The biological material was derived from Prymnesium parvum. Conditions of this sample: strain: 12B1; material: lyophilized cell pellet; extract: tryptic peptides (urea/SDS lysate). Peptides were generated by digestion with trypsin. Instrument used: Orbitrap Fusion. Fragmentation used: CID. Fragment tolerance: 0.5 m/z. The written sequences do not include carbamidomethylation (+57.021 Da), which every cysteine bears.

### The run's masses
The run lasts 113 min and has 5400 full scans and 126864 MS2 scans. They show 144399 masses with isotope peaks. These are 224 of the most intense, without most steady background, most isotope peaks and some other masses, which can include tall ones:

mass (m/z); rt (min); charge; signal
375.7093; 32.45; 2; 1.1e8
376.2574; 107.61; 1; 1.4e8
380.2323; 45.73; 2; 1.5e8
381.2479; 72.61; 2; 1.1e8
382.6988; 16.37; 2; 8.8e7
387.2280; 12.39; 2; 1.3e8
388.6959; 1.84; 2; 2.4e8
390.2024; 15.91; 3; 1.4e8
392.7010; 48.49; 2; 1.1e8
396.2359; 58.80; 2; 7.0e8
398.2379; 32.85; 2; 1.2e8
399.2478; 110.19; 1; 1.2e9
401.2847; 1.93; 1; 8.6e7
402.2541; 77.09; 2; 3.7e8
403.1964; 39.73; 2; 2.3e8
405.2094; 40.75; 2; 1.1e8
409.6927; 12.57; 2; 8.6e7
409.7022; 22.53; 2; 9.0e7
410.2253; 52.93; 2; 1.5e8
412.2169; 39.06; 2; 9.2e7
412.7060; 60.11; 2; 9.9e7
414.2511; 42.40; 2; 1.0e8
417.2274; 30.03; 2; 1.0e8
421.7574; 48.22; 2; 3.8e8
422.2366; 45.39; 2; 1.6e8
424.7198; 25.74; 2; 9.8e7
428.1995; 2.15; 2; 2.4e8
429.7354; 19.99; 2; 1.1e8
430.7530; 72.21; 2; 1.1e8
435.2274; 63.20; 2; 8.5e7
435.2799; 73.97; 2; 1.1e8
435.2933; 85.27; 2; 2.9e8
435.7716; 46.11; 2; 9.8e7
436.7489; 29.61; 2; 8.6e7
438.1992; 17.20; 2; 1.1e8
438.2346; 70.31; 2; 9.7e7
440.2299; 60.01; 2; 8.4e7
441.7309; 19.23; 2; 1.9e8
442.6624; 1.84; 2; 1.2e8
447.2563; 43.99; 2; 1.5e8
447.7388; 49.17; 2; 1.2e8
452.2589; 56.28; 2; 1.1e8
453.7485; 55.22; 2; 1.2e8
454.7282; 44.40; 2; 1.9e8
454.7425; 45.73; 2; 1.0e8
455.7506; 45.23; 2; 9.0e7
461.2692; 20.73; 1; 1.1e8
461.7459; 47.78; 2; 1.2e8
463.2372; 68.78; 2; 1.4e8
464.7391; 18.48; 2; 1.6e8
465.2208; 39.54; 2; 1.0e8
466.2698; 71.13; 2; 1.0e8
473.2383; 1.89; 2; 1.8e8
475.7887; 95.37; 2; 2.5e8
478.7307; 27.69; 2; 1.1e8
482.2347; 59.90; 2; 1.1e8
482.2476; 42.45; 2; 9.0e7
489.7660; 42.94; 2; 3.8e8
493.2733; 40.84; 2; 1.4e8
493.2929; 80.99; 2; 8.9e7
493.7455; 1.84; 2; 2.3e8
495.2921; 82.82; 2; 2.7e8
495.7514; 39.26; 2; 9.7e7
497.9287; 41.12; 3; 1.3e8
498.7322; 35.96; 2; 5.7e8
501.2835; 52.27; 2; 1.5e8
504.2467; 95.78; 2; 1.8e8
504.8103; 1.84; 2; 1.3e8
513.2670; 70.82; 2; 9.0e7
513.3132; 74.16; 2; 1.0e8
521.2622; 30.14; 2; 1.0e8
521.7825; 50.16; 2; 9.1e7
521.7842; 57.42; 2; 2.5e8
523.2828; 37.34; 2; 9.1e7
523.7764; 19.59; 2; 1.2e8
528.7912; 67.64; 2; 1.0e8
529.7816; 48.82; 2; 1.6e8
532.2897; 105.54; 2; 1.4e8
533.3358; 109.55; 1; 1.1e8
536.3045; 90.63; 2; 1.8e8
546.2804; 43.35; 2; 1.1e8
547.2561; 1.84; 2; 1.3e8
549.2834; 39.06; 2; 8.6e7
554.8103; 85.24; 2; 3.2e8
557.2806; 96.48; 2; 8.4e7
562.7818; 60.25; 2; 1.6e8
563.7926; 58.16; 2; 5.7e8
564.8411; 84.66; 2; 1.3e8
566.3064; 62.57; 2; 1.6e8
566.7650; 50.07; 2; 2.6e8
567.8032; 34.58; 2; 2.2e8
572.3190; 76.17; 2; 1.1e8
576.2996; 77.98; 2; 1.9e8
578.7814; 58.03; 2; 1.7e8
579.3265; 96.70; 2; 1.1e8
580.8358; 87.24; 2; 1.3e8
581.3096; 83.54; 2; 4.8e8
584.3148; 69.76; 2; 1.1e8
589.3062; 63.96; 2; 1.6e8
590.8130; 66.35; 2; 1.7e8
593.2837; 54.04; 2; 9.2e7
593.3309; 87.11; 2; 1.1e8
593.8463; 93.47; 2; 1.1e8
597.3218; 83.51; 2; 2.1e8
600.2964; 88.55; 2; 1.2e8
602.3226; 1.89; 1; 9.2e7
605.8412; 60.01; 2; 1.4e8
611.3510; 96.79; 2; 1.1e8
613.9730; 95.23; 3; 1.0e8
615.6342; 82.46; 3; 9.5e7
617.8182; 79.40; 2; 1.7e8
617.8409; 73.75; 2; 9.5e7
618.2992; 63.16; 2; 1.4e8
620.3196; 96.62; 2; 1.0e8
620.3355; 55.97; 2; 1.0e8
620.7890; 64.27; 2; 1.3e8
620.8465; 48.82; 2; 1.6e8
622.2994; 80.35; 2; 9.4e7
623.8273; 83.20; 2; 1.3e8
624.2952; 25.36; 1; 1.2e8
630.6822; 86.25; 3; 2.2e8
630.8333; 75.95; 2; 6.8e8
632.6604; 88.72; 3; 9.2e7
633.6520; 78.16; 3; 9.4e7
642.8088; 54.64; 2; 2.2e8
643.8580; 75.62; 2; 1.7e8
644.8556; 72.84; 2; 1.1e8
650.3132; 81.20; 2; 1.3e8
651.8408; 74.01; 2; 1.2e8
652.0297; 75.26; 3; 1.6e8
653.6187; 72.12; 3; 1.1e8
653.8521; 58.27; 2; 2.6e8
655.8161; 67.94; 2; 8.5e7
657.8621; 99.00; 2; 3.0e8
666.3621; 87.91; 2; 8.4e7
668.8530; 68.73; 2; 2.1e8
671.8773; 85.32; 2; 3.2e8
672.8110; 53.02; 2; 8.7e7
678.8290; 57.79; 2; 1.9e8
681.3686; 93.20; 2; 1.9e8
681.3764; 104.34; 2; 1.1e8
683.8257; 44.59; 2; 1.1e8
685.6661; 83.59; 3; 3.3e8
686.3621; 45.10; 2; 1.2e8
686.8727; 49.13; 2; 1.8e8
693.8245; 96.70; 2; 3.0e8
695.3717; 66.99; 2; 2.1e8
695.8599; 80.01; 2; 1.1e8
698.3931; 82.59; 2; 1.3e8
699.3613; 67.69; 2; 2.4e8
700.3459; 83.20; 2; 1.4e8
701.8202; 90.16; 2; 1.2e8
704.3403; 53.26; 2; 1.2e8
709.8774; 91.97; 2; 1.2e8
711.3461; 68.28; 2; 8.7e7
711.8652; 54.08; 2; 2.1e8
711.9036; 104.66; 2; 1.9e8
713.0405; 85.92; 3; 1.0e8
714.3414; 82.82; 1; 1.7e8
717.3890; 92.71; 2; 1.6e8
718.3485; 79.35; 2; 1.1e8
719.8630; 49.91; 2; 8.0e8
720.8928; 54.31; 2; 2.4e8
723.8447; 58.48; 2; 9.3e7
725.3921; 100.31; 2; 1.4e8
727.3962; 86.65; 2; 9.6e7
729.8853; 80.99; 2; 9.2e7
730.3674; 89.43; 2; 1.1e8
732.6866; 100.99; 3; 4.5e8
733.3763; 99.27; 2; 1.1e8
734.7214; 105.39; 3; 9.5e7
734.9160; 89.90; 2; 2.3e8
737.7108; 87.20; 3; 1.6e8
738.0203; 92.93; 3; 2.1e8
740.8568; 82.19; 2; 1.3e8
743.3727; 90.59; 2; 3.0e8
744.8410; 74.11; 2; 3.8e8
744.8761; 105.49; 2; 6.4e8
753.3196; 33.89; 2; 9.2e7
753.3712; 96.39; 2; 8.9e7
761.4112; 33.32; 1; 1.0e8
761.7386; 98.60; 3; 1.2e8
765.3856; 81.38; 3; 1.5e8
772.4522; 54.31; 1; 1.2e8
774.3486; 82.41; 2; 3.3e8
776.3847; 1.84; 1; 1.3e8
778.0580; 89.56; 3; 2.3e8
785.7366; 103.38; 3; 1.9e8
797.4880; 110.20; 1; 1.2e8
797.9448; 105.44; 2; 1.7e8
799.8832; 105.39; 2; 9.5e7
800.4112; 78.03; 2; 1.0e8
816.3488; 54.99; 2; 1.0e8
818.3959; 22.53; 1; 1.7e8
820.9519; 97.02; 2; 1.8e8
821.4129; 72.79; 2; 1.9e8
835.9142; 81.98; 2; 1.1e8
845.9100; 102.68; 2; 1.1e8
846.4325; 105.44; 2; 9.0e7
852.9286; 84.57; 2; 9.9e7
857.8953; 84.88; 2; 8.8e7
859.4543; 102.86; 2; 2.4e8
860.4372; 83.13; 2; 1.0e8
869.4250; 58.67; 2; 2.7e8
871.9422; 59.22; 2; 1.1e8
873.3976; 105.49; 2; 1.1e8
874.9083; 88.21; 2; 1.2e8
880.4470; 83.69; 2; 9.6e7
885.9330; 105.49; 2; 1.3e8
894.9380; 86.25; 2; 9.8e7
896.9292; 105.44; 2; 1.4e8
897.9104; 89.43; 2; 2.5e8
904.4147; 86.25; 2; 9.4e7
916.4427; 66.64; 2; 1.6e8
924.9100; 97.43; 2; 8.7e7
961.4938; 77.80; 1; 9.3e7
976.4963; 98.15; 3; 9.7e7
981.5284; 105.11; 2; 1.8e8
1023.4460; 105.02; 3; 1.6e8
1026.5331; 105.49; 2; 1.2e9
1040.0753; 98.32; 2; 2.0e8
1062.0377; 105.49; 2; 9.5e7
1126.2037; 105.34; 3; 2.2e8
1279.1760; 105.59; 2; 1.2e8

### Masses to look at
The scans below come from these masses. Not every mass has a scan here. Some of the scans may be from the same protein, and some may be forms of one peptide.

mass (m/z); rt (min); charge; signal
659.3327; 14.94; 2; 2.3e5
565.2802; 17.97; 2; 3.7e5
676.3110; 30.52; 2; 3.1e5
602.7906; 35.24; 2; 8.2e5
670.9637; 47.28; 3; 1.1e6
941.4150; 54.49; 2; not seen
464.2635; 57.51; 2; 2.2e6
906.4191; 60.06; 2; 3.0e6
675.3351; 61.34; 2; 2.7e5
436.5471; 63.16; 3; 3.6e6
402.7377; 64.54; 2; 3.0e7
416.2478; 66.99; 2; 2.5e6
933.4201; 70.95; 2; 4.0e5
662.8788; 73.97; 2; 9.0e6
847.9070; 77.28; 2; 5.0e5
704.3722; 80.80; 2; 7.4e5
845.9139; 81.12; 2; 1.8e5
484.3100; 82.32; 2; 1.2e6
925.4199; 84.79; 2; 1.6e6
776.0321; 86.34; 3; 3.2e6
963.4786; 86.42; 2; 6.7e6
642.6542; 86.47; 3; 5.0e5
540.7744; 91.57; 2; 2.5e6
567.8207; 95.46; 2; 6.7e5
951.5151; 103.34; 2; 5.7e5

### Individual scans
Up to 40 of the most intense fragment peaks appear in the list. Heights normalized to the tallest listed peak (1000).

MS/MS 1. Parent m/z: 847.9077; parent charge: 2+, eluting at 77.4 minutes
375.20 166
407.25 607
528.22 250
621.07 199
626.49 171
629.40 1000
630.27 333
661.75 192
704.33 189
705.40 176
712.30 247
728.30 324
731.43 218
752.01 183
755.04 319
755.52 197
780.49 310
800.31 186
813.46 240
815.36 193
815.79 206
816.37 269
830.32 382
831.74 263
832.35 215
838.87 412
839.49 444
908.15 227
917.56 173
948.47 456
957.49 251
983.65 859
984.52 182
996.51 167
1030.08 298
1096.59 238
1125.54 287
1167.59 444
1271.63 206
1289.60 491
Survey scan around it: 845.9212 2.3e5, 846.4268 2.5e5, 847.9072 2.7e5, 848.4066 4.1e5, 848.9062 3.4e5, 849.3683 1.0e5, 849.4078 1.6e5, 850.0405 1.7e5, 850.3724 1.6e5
Peak assignments: y10 983.65 | y11 1096.59 | y12 1167.59 | b5 528.22 | b7 712.30 | b10-H2O 996.51 | parent-H2O 2+ 838.87 | y10 iso1 984.52
Proposed sequence: AQAAWALGNMSASTTSK
Conf.: 0.60
Source protein: Vacuolar protein 8 (AB1Y20_016154, A0AB34JYS8), if the peptide is right

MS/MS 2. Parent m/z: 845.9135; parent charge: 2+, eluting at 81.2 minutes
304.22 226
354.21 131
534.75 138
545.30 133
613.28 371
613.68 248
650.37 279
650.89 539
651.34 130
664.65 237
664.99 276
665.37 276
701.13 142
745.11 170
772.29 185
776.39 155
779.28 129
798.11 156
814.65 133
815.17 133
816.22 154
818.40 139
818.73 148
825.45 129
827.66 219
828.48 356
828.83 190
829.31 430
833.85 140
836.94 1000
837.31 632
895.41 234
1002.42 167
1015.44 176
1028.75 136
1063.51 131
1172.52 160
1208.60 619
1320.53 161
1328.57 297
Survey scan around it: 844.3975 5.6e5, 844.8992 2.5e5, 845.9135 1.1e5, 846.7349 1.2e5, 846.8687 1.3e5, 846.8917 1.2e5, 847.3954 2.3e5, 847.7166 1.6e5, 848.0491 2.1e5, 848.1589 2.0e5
Peak assignments: y2 304.22 | y5 613.28 | y7 829.31 | y11 1320.53 | b3-NH3 354.21 | parent-H2O 2+ 836.94
Proposed sequence: QLEFENTSEPLVER
Conf.: 0.50
Source protein: Protein kinase domain-containing protein (AB1Y20_004005, A0AB34J8C6), if the peptide is right

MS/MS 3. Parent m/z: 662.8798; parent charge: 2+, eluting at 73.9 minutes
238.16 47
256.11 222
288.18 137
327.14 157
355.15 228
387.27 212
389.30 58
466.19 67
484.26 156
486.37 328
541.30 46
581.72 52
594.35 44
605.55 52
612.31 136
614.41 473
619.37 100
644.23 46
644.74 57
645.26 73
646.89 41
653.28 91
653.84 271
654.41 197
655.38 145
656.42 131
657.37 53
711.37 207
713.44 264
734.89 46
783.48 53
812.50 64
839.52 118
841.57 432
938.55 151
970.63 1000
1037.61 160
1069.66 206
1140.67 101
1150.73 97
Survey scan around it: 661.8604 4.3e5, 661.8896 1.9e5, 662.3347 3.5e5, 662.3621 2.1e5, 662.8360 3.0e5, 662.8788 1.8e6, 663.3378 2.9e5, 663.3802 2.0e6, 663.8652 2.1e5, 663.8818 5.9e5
Peak assignments: y2 288.18 | y3 387.27 | y4 486.37 | y5 614.41 | y6 713.44 | y7 841.57 | y8 970.63 | y9 1069.66 | y10 1140.67 | y11 2+ 619.37 | b3 256.11 | b4 355.15 | b5 484.26 | b6 612.31 | b7 711.37 | b8 839.52 | b9 938.55 | b10 1037.61 | b11 1150.73 | b3-H2O 238.16 | b5-H2O 466.19 | b6-H2O 594.35 | a4 327.14 | parent-H2O 2+ 653.84
Proposed sequence: SPAVEQVQVVLR
Conf.: 0.99
Source protein: Uncharacterized protein (AB1Y20_017486, A0AB34JLF0)

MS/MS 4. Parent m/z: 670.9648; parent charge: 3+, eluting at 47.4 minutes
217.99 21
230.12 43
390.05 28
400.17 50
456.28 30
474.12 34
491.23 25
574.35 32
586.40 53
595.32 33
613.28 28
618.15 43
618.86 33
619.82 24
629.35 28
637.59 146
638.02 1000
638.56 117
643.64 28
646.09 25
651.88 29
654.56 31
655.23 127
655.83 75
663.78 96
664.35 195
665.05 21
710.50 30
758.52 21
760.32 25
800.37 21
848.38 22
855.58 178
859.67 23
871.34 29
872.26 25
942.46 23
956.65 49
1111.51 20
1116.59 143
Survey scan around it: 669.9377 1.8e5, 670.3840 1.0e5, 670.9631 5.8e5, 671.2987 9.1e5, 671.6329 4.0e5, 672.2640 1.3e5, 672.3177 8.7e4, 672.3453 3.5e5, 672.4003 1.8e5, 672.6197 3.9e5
Peak assignments: no ion series assigned
Proposed sequence: no confident match

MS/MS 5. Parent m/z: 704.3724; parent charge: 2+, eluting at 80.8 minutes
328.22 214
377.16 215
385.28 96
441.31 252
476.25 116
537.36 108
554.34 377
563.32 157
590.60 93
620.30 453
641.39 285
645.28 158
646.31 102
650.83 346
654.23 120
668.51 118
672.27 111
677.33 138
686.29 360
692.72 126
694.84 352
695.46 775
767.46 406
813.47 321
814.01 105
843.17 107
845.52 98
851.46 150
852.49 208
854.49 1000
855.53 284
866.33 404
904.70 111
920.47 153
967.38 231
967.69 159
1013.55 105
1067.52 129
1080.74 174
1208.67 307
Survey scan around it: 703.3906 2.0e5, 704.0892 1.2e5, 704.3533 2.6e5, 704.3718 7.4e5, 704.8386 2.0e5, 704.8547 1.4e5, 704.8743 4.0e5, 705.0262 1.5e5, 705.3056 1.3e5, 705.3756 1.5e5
Peak assignments: y3 377.16 | y4 476.25 | y5 563.32 | y6 620.30 | y7 767.46 | y8 854.49 | y10 1080.74 | y11 1208.67 | b3 328.22 | b4 441.31 | b5 554.34 | b6 641.39 | b8 845.52 | b5-NH3 537.36 | b10-H2O 1013.55 | parent-H2O 2+ 695.46 | y8 iso1 855.53
Proposed sequence: AQQLISFGSVTEK
Conf.: 0.99
Source protein: N-acetyltransferase domain-containing protein (AB1Y20_007176, A0AB34ITS3)

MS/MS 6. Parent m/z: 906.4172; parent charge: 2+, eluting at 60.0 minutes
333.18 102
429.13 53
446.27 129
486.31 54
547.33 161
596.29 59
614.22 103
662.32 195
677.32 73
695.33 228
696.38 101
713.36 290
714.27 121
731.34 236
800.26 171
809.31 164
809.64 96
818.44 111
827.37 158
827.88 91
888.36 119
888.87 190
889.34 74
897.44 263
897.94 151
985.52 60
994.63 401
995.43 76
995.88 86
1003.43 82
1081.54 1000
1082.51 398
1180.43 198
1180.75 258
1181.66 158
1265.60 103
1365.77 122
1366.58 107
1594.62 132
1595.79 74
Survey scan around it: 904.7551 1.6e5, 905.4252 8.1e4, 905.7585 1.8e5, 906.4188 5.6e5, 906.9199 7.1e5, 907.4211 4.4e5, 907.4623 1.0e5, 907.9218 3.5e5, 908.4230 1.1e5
Peak assignments: y3 333.18 | y4 446.27 | y5 547.33 | y6 662.32 | y7 809.31 | y9 994.63 | y10 1081.54 | y11 1180.75 | y13 1365.77 | y17 2+ 827.37 | b9 731.34 | b10 818.44 | b12 1003.43 | b14 1265.60 | b17 1594.62 | b7-H2O 486.31 | b8-H2O 614.22 | b9-H2O 713.36 | b10-H2O 800.26 | b12-H2O 985.52 | parent-H2O 2+ 897.44 | y9 iso1 995.43 | y10 iso1 1082.51 | y11 iso1 1181.66 | b17 iso1 1595.79
Proposed sequence: GTSGGSGQVSGQFDTLDAK
Conf.: 0.99
Source protein: RNA-binding protein 8A (AB1Y20_003921, A0AB34J820)

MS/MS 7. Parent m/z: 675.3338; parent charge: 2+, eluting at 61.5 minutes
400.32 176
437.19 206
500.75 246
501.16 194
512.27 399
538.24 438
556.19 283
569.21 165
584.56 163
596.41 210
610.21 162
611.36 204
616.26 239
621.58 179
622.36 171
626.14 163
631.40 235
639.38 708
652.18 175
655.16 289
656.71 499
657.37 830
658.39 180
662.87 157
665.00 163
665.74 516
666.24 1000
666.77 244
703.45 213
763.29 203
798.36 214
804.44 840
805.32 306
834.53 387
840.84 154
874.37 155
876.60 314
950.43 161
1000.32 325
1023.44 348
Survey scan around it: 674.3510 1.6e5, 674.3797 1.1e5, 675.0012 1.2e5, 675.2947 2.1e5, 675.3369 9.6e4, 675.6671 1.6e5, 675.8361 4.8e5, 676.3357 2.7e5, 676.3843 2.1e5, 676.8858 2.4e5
Peak assignments: no ion series assigned
Proposed sequence: not identified

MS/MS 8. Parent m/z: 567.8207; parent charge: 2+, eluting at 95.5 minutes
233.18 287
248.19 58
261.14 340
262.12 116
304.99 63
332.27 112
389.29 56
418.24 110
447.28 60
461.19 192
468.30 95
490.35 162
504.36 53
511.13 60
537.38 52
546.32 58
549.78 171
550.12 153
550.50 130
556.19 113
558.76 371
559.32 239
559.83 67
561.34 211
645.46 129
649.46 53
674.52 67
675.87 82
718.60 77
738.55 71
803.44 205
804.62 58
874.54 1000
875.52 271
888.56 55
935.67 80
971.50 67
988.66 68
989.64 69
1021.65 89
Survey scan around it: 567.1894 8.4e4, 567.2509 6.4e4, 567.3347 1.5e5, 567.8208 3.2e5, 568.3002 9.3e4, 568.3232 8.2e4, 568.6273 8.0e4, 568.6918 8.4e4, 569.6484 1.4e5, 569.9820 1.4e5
Peak assignments: y2 248.19 | y4 490.35 | y5 561.34 | y6 674.52 | y7 803.44 | y8 874.54 | y9 1021.65 | b2 261.14 | b3 332.27 | b4 461.19 | b6 645.46 | b9 988.66 | a2 233.18 | a5 546.32 | parent-H2O 2+ 558.76 | y7 iso1 804.62 | y8 iso1 875.52
Proposed sequence: IFAELAELTK
Conf.: 0.99
Source protein: Formin-like protein (AB1Y20_000573, A0AB34K9F9)

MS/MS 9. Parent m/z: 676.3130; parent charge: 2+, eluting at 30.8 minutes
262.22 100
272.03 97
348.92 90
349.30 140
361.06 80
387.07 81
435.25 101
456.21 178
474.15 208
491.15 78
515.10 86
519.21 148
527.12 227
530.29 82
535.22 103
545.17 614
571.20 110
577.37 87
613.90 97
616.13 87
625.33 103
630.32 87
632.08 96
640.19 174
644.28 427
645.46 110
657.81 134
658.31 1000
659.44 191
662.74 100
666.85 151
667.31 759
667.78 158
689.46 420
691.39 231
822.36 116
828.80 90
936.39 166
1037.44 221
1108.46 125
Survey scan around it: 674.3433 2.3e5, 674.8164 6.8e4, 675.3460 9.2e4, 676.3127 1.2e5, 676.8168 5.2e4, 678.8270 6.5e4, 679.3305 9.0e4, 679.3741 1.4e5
Peak assignments: y2 262.22 | y3 349.30 | y5 577.37 | y6 691.39 | y7 822.36 | y8 936.39 | y9 1037.44 | y9 2+ 519.21 | y10 1108.46 | b6 530.29 | b7-NH3 644.28 | parent-H2O 2+ 667.31 | b7-NH3 iso1 645.46
Proposed sequence: ATAATNMNEVSSR
Conf.: 0.99
Source protein: Kinesin motor domain-containing protein (AB1Y20_007087, A0AB34J291)

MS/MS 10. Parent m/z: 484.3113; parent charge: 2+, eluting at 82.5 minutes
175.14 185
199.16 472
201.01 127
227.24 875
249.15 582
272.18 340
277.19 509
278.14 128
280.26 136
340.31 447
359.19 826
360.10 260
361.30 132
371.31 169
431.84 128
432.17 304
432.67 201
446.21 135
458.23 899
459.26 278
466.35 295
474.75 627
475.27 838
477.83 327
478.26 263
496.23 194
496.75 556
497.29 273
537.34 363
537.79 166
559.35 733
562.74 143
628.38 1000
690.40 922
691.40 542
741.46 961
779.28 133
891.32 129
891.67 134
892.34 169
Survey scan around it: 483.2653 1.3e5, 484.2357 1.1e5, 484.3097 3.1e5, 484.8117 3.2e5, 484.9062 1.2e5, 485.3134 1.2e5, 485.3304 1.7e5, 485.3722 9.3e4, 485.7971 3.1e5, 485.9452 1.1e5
Peak assignments: no ion series assigned
Proposed sequence: unassigned

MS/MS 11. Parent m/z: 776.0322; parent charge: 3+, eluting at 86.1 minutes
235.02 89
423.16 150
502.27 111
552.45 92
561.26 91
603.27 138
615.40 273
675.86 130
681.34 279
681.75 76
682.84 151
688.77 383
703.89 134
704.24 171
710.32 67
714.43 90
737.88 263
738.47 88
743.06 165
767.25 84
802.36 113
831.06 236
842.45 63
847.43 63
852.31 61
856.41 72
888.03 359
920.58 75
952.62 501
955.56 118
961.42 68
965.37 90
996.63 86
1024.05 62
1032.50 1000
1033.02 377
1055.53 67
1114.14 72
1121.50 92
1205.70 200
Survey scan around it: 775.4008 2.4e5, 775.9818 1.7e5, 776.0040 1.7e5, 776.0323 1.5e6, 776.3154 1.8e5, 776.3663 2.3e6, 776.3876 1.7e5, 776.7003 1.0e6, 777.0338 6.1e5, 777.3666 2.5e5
Peak assignments: y4 502.27 | y5 615.40 | y6 714.43 | y8 961.42 | y10 1205.70 | y10 2+ 603.27 | y11 2+ 681.34 | y12 2+ 737.88 | y13 2+ 802.36 | y14 2+ 831.06 | y15 2+ 888.03 | y16 2+ 952.62 | y17 2+ 1032.50 | y17 3+ 688.77 | y18 2+ 1114.14 | y18 3+ 743.06 | b3 423.16 | b7 852.31 | b8 965.37 | b9 1121.50 | b9 2+ 561.26 | b9-H2O 2+ 552.45 | b14-H2O 2+ 847.43
Proposed sequence: VYCENGELRPFSCVIETPR
Conf.: 0.99
Source protein: Uncharacterized protein (AB1Y20_017486, A0AB34JLF0)

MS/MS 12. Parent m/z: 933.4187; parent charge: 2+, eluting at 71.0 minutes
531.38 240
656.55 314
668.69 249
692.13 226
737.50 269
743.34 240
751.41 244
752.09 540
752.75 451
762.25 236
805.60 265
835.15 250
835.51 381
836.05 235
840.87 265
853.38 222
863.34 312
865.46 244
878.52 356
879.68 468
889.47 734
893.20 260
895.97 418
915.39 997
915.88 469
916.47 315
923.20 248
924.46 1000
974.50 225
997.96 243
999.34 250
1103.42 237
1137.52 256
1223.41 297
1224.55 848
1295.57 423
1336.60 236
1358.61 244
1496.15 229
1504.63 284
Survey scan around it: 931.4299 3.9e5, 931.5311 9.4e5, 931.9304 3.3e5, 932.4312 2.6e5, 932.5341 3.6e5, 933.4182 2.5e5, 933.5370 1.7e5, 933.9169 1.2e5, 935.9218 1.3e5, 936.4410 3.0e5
Peak assignments: y6 692.13 | y8 878.52 | y11 1224.55 | y12 1295.57 | b8 743.34 | y9-H2O 974.50 | parent-H2O 2+ 924.46
Proposed sequence: EAEGAIATMNGEELM(ox)GAR
Conf.: 0.85
Source protein: RNA-binding protein 8A (AB1Y20_003921, A0AB34J820)

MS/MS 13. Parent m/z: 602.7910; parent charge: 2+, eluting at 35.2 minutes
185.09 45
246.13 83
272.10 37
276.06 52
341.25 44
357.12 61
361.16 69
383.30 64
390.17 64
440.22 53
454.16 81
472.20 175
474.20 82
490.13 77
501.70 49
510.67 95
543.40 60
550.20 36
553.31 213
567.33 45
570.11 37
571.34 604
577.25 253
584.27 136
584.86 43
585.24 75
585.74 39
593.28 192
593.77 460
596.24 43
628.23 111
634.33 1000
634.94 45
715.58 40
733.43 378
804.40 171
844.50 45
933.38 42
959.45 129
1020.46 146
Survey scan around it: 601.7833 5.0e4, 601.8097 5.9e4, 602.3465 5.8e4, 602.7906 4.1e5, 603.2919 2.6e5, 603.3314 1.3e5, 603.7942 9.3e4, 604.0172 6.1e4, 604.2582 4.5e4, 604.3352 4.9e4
Peak assignments: y2 246.13 | y3 361.16 | y4 490.13 | y5 577.25 | y6 634.33 | y7 733.43 | y8 804.40 | y9 933.38 | y10 1020.46 | y10 2+ 510.67 | y11 2+ 567.33 | b2 185.09 | b3 272.10 | b5 472.20 | b6 571.34 | b7 628.23 | b9 844.50 | b10 959.45 | y10-H2O 2+ 501.70 | b4-H2O 383.30 | b5-H2O 454.16 | b6-H2O 553.31 | a6 543.40 | parent-H2O 2+ 593.77
Proposed sequence: ALSEAVGSEDAR
Conf.: 0.99
Source protein: SHSP domain-containing protein (AB1Y20_009361, A0AB34K1U6)

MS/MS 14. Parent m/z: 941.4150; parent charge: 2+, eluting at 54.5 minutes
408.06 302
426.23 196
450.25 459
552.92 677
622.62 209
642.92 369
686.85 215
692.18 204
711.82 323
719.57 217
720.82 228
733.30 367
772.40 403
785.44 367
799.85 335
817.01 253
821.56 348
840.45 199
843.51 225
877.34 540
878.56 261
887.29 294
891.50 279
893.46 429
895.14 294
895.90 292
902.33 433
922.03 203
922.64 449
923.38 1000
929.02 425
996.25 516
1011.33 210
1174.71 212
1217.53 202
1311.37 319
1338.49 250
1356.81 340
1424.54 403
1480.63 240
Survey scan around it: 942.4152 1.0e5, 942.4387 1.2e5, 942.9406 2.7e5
Peak assignments: y4 450.25 | y6 692.18 | y7 821.56 | y12 1311.37 | y13 1424.54 | y17 2+ 877.34
Proposed sequence: EAEGAIATM(ox)NGEELM(ox)GAR
Conf.: 0.90
Source protein: RNA-binding protein 8A (AB1Y20_003921, A0AB34J820)

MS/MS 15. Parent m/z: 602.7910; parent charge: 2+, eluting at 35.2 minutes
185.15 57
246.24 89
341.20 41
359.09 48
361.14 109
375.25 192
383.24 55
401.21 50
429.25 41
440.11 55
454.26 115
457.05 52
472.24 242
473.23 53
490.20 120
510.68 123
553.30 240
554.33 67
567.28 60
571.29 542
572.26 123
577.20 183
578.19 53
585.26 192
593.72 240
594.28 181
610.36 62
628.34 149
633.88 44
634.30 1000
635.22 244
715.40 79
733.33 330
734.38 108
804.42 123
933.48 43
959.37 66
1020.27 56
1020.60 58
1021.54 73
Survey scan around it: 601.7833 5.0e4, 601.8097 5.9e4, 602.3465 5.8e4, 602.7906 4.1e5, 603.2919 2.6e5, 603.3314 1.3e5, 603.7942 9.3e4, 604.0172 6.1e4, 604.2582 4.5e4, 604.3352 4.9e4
Same precursor as scan 13 and at about the same time. Shared peaks include that scan's y5, y6, y7, y8, y9, y10, y10 2+ and y11 2+.
Peak assignments: y2 246.24 | y3 361.14 | y4 490.20 | y5 577.20 | y6 634.30 | y7 733.33 | y8 804.42 | y9 933.48 | y10 1020.60 | y10 2+ 510.68 | y11 2+ 567.28 | b2 185.15 | b4 401.21 | b5 472.24 | b6 571.29 | b7 628.34 | b8 715.40 | b10 959.37 | b4-H2O 383.24 | b5-H2O 454.26 | b6-H2O 553.30 | b7-H2O 610.36 | parent-H2O 2+ 593.72 | b6-H2O iso1 554.33 | b6 iso1 572.26 | y5 iso1 578.19 | y6 iso1 635.22 | y7 iso1 734.38
Proposed sequence: ALSEAVGSEDAR
Conf.: 0.99
Source protein: SHSP domain-containing protein (AB1Y20_009361, A0AB34K1U6)

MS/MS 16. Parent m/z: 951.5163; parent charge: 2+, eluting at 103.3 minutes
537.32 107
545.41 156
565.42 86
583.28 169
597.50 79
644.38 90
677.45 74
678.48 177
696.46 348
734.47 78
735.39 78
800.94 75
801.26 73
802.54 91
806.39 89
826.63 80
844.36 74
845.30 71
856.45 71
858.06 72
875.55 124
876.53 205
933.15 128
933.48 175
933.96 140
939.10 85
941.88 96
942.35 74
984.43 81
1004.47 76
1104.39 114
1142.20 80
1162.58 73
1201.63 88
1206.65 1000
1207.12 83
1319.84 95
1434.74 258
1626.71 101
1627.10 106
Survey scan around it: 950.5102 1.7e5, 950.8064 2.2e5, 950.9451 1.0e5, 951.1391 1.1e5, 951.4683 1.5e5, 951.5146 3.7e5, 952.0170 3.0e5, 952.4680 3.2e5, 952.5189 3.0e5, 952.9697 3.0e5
Peak assignments: y8 875.55 | y11 1206.65 | y12 1319.84 | y13 1434.74 | b6 583.28 | b7 696.46 | y15-H2O 2+ 800.94 | b6-H2O 565.42 | b7-H2O 678.48
Proposed sequence: LVAALDLPYASVQESVAR
Conf.: 0.90
Source protein: Vacuolar protein 8 (AB1Y20_016154, A0AB34JYS8)

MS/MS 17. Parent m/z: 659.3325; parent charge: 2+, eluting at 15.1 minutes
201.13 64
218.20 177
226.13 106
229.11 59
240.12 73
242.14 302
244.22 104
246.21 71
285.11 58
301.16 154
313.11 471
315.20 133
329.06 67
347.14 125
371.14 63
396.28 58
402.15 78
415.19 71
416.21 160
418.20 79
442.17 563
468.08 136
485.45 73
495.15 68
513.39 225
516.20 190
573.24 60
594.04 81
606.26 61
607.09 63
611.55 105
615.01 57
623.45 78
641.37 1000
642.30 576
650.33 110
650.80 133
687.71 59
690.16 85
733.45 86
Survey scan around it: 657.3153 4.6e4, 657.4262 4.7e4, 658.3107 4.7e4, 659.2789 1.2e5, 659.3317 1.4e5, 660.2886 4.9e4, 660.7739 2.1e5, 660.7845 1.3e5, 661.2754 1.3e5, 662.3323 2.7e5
Peak assignments: no ion series assigned
Proposed sequence: no peptide assigned

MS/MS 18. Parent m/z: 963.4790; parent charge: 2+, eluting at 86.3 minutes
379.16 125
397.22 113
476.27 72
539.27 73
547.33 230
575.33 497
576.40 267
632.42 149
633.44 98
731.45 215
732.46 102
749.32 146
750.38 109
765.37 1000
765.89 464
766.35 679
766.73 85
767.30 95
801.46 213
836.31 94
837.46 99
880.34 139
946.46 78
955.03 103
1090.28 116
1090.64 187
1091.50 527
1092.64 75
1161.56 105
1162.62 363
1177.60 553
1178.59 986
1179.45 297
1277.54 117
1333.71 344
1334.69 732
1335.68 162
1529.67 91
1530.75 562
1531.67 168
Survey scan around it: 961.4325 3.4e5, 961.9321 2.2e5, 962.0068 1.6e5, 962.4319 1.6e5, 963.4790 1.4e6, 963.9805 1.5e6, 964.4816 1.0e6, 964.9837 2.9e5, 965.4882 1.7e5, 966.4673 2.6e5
Peak assignments: y5 539.27 | y7 765.37 | y8 880.34 | y10 1090.64 | y11 1177.60 | y13 1333.71 | y15 1529.67 | b4 397.22 | b8 749.32 | b9 836.31 | b12 1161.56 | b4-H2O 379.16 | b5-H2O 476.27 | b6-H2O 575.33 | b7-H2O 632.42 | b8-H2O 731.45 | b8-H2O iso1 732.46
Proposed sequence: EPVAPVGVSPLDPEGYSGR
Conf.: 0.90
Source protein: Uncharacterized protein (AB1Y20_017486, A0AB34JLF0)

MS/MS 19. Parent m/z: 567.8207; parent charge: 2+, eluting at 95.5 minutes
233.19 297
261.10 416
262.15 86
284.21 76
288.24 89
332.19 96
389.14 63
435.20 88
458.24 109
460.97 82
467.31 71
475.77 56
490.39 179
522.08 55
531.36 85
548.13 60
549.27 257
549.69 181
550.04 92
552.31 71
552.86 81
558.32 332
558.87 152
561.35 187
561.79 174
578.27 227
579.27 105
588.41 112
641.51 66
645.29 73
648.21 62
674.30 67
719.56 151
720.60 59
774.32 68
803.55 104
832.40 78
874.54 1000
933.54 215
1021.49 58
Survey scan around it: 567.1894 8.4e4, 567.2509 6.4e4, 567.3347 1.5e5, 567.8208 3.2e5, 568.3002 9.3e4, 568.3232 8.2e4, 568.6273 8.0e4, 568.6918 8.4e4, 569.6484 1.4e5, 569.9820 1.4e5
Same precursor as scan 8 and at about the same time. Shared peaks include scan 8's b3, b6, y4, y5, y6, y7, y8 and y9.
Peak assignments: y4 490.39 | y5 561.35 | y6 674.30 | y7 803.55 | y8 874.54 | y9 1021.49 | b2 261.10 | b3 332.19 | b6 645.29 | b7 774.32 | a2 233.19 | parent-H2O 2+ 558.32
Proposed sequence: IFAELAELTK
Conf.: 0.99
Source protein: Formin-like protein (AB1Y20_000573, A0AB34K9F9)

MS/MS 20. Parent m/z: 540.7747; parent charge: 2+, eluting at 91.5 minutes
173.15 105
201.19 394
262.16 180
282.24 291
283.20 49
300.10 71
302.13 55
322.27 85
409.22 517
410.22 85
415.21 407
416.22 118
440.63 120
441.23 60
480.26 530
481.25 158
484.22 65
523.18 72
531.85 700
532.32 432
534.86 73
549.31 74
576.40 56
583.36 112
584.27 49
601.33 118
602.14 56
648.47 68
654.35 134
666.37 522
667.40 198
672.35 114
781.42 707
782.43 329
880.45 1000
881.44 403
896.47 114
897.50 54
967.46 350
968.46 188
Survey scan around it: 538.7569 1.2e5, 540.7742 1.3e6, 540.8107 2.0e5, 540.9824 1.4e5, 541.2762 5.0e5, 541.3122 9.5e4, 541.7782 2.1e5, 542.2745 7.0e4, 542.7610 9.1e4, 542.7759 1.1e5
Peak assignments: y2 262.16 | y3 409.22 | y4 480.26 | y5 666.37 | y6 781.42 | y7 880.45 | y7 2+ 440.63 | y8 967.46 | y8 2+ 484.22 | b2 201.19 | b3 300.10 | b4 415.21 | b5 601.33 | b6 672.35 | y5-H2O 648.47 | b3-H2O 282.24 | b5-H2O 583.36 | b6-H2O 654.35 | a2 173.15 | parent-H2O 2+ 531.85 | y3 iso1 410.22 | b4 iso1 416.22 | y4 iso1 481.25 | b5-H2O iso1 584.27 | b5 iso1 602.14 | y5 iso1 667.40 | y6 iso1 782.43 | y7 iso1 881.44 | y8 iso1 968.46
Proposed sequence: ISVDWAFSR
Conf.: 0.99
Source protein: RNA-binding protein 8A (AB1Y20_003921, A0AB34J820)

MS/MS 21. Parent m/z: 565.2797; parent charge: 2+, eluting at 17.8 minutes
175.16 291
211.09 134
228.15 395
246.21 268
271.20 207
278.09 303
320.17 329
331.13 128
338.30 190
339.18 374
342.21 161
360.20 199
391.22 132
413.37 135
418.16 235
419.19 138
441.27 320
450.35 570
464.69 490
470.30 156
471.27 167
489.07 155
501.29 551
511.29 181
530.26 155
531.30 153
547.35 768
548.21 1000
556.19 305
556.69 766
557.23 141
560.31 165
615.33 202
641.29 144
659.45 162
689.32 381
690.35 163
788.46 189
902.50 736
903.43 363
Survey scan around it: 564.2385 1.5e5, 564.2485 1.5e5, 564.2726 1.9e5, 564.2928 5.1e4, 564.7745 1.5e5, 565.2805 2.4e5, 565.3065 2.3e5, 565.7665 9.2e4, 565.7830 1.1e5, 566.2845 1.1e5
Peak assignments: y1 175.16 | y2 246.21 | y3 360.20 | y5 560.31 | y6 689.32 | y7 788.46 | y8 902.50 | b2 228.15 | b3 342.21 | b4 441.27 | b6 641.29 | y4-H2O 471.27 | b2-NH3 211.09 | a4 413.37 | parent-H2O 2+ 556.69 | y6 iso1 690.35 | y8 iso1 903.43
Proposed sequence: VQNVEAENAR
Conf.: 0.99
Source protein: Kinesin motor domain-containing protein (AB1Y20_007087, A0AB34J291)

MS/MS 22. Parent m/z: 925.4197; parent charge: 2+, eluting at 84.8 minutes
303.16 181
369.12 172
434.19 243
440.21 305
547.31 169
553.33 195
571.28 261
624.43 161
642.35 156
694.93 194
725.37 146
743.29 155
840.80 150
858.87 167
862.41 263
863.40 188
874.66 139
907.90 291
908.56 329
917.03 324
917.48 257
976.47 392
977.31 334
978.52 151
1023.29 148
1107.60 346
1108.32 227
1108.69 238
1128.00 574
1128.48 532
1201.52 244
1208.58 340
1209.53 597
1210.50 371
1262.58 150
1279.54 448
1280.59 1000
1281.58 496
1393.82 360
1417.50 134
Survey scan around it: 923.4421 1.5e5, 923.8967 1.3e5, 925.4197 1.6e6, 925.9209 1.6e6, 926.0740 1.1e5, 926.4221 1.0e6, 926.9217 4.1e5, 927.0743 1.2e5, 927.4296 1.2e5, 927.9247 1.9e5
Compared with scan 12, the neutral mass is about 16.00 Da lighter. Shared peaks include scan 12's b8. Shifted by that mass: scan 12's y8 to 862.41, y11 to 1208.58, y12 to 1279.54.
Peak assignments: y3 303.16 | y4 434.19 | y5 547.31 | y8 862.41 | y9 976.47 | y10 1107.60 | y11 1208.58 | y12 1279.54 | b6 571.28 | b7 642.35 | b8 743.29 | y12-NH3 1262.58 | b4-H2O 369.12 | b5-H2O 440.21 | b6-H2O 553.33 | b7-H2O 624.43 | b8-H2O 725.37 | y8 iso1 863.40
Proposed sequence: EAEGAIATMNGEELMGAR
Conf.: 0.90
Source protein: RNA-binding protein 8A (AB1Y20_003921, A0AB34J820)

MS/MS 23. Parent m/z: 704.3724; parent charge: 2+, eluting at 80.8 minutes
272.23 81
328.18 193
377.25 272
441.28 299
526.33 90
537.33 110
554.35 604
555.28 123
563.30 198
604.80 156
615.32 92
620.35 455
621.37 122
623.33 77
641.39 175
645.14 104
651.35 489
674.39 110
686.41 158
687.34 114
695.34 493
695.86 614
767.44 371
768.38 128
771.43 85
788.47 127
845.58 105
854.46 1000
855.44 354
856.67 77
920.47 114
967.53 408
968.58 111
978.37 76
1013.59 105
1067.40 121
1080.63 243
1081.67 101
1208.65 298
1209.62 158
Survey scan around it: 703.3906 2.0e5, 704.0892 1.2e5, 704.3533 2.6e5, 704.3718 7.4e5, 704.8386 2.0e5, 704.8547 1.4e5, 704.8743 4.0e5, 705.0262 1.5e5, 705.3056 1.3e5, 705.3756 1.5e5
The same precursor as scan 5 and at about the same time. Shared peaks include scan 5's b8, y3, y5, y6, y7, y8, y10 and y11.
Peak assignments: y3 377.25 | y5 563.30 | y6 620.35 | y7 767.44 | y8 854.46 | y9 967.53 | y10 1080.63 | y11 1208.65 | y11 2+ 604.80 | b3 328.18 | b4 441.28 | b5 554.35 | b6 641.39 | b7 788.47 | b8 845.58 | b5-NH3 537.33 | b6-H2O 623.33 | b7-NH3 771.43 | b10-H2O 1013.59 | a5 526.33 | parent-H2O 2+ 695.86 | b5 iso1 555.28 | y6 iso1 621.37 | y7 iso1 768.38 | y8 iso1 855.44 | y9 iso1 968.58 | y10 iso1 1081.67 | y11 iso1 1209.62
Proposed sequence: AQQLISFGSVTEK
Conf.: 0.99
Source protein: N-acetyltransferase domain-containing protein (AB1Y20_007176, A0AB34ITS3)

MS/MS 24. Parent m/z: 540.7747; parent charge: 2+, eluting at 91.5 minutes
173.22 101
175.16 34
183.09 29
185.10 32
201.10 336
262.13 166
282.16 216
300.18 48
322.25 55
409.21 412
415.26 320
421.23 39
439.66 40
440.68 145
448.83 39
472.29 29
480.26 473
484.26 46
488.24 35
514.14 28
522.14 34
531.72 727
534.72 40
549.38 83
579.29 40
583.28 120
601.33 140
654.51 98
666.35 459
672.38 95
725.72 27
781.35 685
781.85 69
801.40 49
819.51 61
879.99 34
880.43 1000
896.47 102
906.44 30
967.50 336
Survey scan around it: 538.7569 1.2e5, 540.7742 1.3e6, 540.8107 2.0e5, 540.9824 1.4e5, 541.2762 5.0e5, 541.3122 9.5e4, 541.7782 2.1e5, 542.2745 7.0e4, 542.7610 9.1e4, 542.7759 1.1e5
Same precursor as scan 20 and at about the same time. The peaks in common include that scan's y3, y4, y5, y6, y7, y7 2+, y8 and y8 2+.
Peak assignments: y1 175.16 | y2 262.13 | y3 409.21 | y4 480.26 | y5 666.35 | y6 781.35 | y7 880.43 | y7 2+ 440.68 | y8 967.50 | y8 2+ 484.26 | b2 201.10 | b3 300.18 | b4 415.26 | b5 601.33 | b6 672.38 | b7 819.51 | b8 906.44 | b2-H2O 183.09 | b3-H2O 282.16 | b5-H2O 583.28 | b7-H2O 801.40 | a2 173.22 | parent-H2O 2+ 531.72
Proposed sequence: ISVDWAFSR
Conf.: 0.99
Source protein: RNA-binding protein 8A (AB1Y20_003921, A0AB34J820)

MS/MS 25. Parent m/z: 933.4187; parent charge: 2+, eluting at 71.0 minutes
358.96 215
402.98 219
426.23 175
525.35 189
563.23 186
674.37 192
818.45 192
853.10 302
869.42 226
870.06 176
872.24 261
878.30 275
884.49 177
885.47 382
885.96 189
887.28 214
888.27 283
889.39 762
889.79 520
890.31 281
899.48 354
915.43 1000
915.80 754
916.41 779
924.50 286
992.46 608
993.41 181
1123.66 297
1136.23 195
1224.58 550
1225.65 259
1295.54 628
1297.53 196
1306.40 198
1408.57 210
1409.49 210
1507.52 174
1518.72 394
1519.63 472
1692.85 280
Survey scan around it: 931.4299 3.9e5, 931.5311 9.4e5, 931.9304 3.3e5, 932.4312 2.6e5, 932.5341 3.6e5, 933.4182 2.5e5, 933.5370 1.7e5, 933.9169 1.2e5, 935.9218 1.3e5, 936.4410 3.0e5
The same precursor as scan 12 and at about the same time. Recurring here: that scan's y8, y11 and y12.
Peak assignments: y5 563.23 | y8 878.30 | y9 992.46 | y10 1123.66 | y11 1224.58 | y12 1295.54 | y13 1408.57 | y6-H2O 674.37 | parent-H2O 2+ 924.50 | y9 iso1 993.41 | y11 iso1 1225.65 | y13 iso1 1409.49
Proposed sequence: EAEGAIATMNGEELM(ox)GAR
Conf.: 0.90
Source protein: RNA-binding protein 8A (AB1Y20_003921, A0AB34J820)

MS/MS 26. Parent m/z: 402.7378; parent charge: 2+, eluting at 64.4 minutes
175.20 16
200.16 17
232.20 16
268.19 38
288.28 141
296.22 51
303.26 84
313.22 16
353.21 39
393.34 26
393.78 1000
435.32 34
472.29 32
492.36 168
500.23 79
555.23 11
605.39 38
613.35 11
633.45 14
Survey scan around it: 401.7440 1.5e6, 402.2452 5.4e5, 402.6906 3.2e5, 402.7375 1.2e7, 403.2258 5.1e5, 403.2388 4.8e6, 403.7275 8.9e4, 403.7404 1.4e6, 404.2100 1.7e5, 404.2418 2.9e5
Peak assignments: y1 175.20 | y2 288.28 | y3 435.32 | y4 492.36 | y5 605.39 | y5 2+ 303.26 | b2 200.16 | b3 313.22 | b3-NH3 296.22 | b4-NH3 353.21 | b5-NH3 500.23 | b6-NH3 613.35 | parent-H2O 2+ 393.78
Proposed sequence: QAIGFLR
Conf.: 0.99
Source protein: Chloroplast light harvesting protein (AB1Y20_011090, A0AB34IN39)

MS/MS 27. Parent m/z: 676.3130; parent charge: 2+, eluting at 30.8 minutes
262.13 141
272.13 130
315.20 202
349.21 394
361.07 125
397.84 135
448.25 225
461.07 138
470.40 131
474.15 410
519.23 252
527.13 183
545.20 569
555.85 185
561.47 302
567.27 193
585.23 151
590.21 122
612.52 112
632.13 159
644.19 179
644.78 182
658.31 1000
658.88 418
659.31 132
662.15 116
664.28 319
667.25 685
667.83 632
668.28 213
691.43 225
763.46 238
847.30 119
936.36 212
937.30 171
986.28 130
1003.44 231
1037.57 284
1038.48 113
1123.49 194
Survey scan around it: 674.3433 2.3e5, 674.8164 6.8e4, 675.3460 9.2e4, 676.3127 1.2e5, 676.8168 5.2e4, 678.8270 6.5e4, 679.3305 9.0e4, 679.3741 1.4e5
The same precursor as scan 9 and at about the same time. Recurring here: that scan's y2, y3, y6, y8, y9 and y9 2+.
Peak assignments: y2 262.13 | y3 349.21 | y4 448.25 | y6 691.43 | y8 936.36 | y9 1037.57 | y9 2+ 519.23 | y11 2+ 590.21 | b4 315.20 | b10 1003.44 | parent-H2O 2+ 667.25 | y9 iso1 1038.48
Proposed sequence: ATAATNMNEVSSR
Conf.: 0.99
Source protein: Kinesin motor domain-containing protein (AB1Y20_007087, A0AB34J291)

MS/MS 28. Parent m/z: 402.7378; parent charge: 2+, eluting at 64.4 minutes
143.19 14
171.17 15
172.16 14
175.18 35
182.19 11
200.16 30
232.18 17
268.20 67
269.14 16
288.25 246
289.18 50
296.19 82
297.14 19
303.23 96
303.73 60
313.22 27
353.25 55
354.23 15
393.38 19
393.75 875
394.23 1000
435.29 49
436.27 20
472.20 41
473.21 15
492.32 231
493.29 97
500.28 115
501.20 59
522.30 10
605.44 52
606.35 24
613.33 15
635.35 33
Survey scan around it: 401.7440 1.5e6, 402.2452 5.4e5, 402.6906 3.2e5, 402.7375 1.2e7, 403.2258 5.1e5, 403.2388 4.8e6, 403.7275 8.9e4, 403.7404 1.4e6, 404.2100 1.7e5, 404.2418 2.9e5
Same precursor as scan 26 and at about the same time. Shared peaks include that scan's b2, b3, y1, y2, y3, y4, y5 and y5 2+.
Peak assignments: y1 175.18 | y2 288.25 | y3 435.29 | y4 492.32 | y5 605.44 | y5 2+ 303.23 | b2 200.16 | b3 313.22 | b3-NH3 296.19 | b4-NH3 353.25 | b5-NH3 500.28 | parent-H2O 2+ 394.23 | b4-NH3 iso1 354.23 | y3 iso1 436.27 | y4 iso1 493.29 | y5 iso1 606.35
Proposed sequence: QAIGFLR
Conf.: 0.99
Source protein: Chloroplast light harvesting protein (AB1Y20_011090, A0AB34IN39)

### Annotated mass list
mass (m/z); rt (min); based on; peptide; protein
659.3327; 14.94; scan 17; not assigned; -
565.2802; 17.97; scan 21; VQNVEAENAR; Kinesin motor domain-containing protein (A0AB34J291)
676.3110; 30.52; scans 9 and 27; ATAATNMNEVSSR; Kinesin motor domain-containing protein (A0AB34J291)
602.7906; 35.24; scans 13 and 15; ALSEAVGSEDAR; SHSP domain-containing protein (A0AB34K1U6)
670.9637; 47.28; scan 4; not assigned; -
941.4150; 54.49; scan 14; EAEGAIATM(ox)NGEELM(ox)GAR; RNA-binding protein 8A (A0AB34J820)
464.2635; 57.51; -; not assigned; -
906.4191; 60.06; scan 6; GTSGGSGQVSGQFDTLDAK; RNA-binding protein 8A (A0AB34J820)
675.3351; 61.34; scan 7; not assigned; -
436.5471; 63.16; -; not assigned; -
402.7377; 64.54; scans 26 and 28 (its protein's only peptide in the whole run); QAIGFLR; Chloroplast light harvesting protein (A0AB34IN39) (rests on one peptide)
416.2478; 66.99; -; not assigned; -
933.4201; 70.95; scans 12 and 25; EAEGAIATMNGEELM(ox)GAR; RNA-binding protein 8A (A0AB34J820)
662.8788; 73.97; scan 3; SPAVEQVQVVLR; Uncharacterized protein (A0AB34JLF0)
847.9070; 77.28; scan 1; AQAAWALGNMSASTTSK (uncertain); Vacuolar protein 8 (A0AB34JYS8), if the peptide is right
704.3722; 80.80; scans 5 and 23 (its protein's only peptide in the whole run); AQQLISFGSVTEK; N-acetyltransferase domain-containing protein (A0AB34ITS3) (rests on one peptide)
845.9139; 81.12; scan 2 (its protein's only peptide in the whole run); QLEFENTSEPLVER (only a guess); Protein kinase domain-containing protein (A0AB34J8C6), if the peptide is right (rests on one peptide)
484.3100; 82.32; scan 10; not assigned; -
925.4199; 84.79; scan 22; EAEGAIATMNGEELMGAR; RNA-binding protein 8A (A0AB34J820)
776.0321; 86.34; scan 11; VYCENGELRPFSCVIETPR; Uncharacterized protein (A0AB34JLF0)
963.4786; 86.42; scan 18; EPVAPVGVSPLDPEGYSGR; Uncharacterized protein (A0AB34JLF0)
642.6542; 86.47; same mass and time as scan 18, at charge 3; EPVAPVGVSPLDPEGYSGR; Uncharacterized protein (A0AB34JLF0)
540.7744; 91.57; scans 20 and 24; ISVDWAFSR; RNA-binding protein 8A (A0AB34J820)
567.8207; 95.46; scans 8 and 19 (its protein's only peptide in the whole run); IFAELAELTK; Formin-like protein (A0AB34K9F9) (rests on one peptide)
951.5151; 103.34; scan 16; LVAALDLPYASVQESVAR; Vacuolar protein 8 (A0AB34JYS8)

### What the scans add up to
- Scans 3, 11 and 18: 3 peptides of Uncharacterized protein (AB1Y20_017486, A0AB34JLF0). These scans cover residues 23-41, 68-79 and 104-122 of its 272 residues.
- Scans 6, 12, 14, 20, 22, 24 and 25: 3 peptides of RNA-binding protein 8A (AB1Y20_003921, A0AB34J820). These scans cover residues 40-58 and 123-149 of its 161 residues.
- Scans 9, 21 and 27: 2 peptides of Kinesin motor domain-containing protein (AB1Y20_007087, A0AB34J291). These scans cover residues 197-209 and 1719-1728 of its 1748 residues.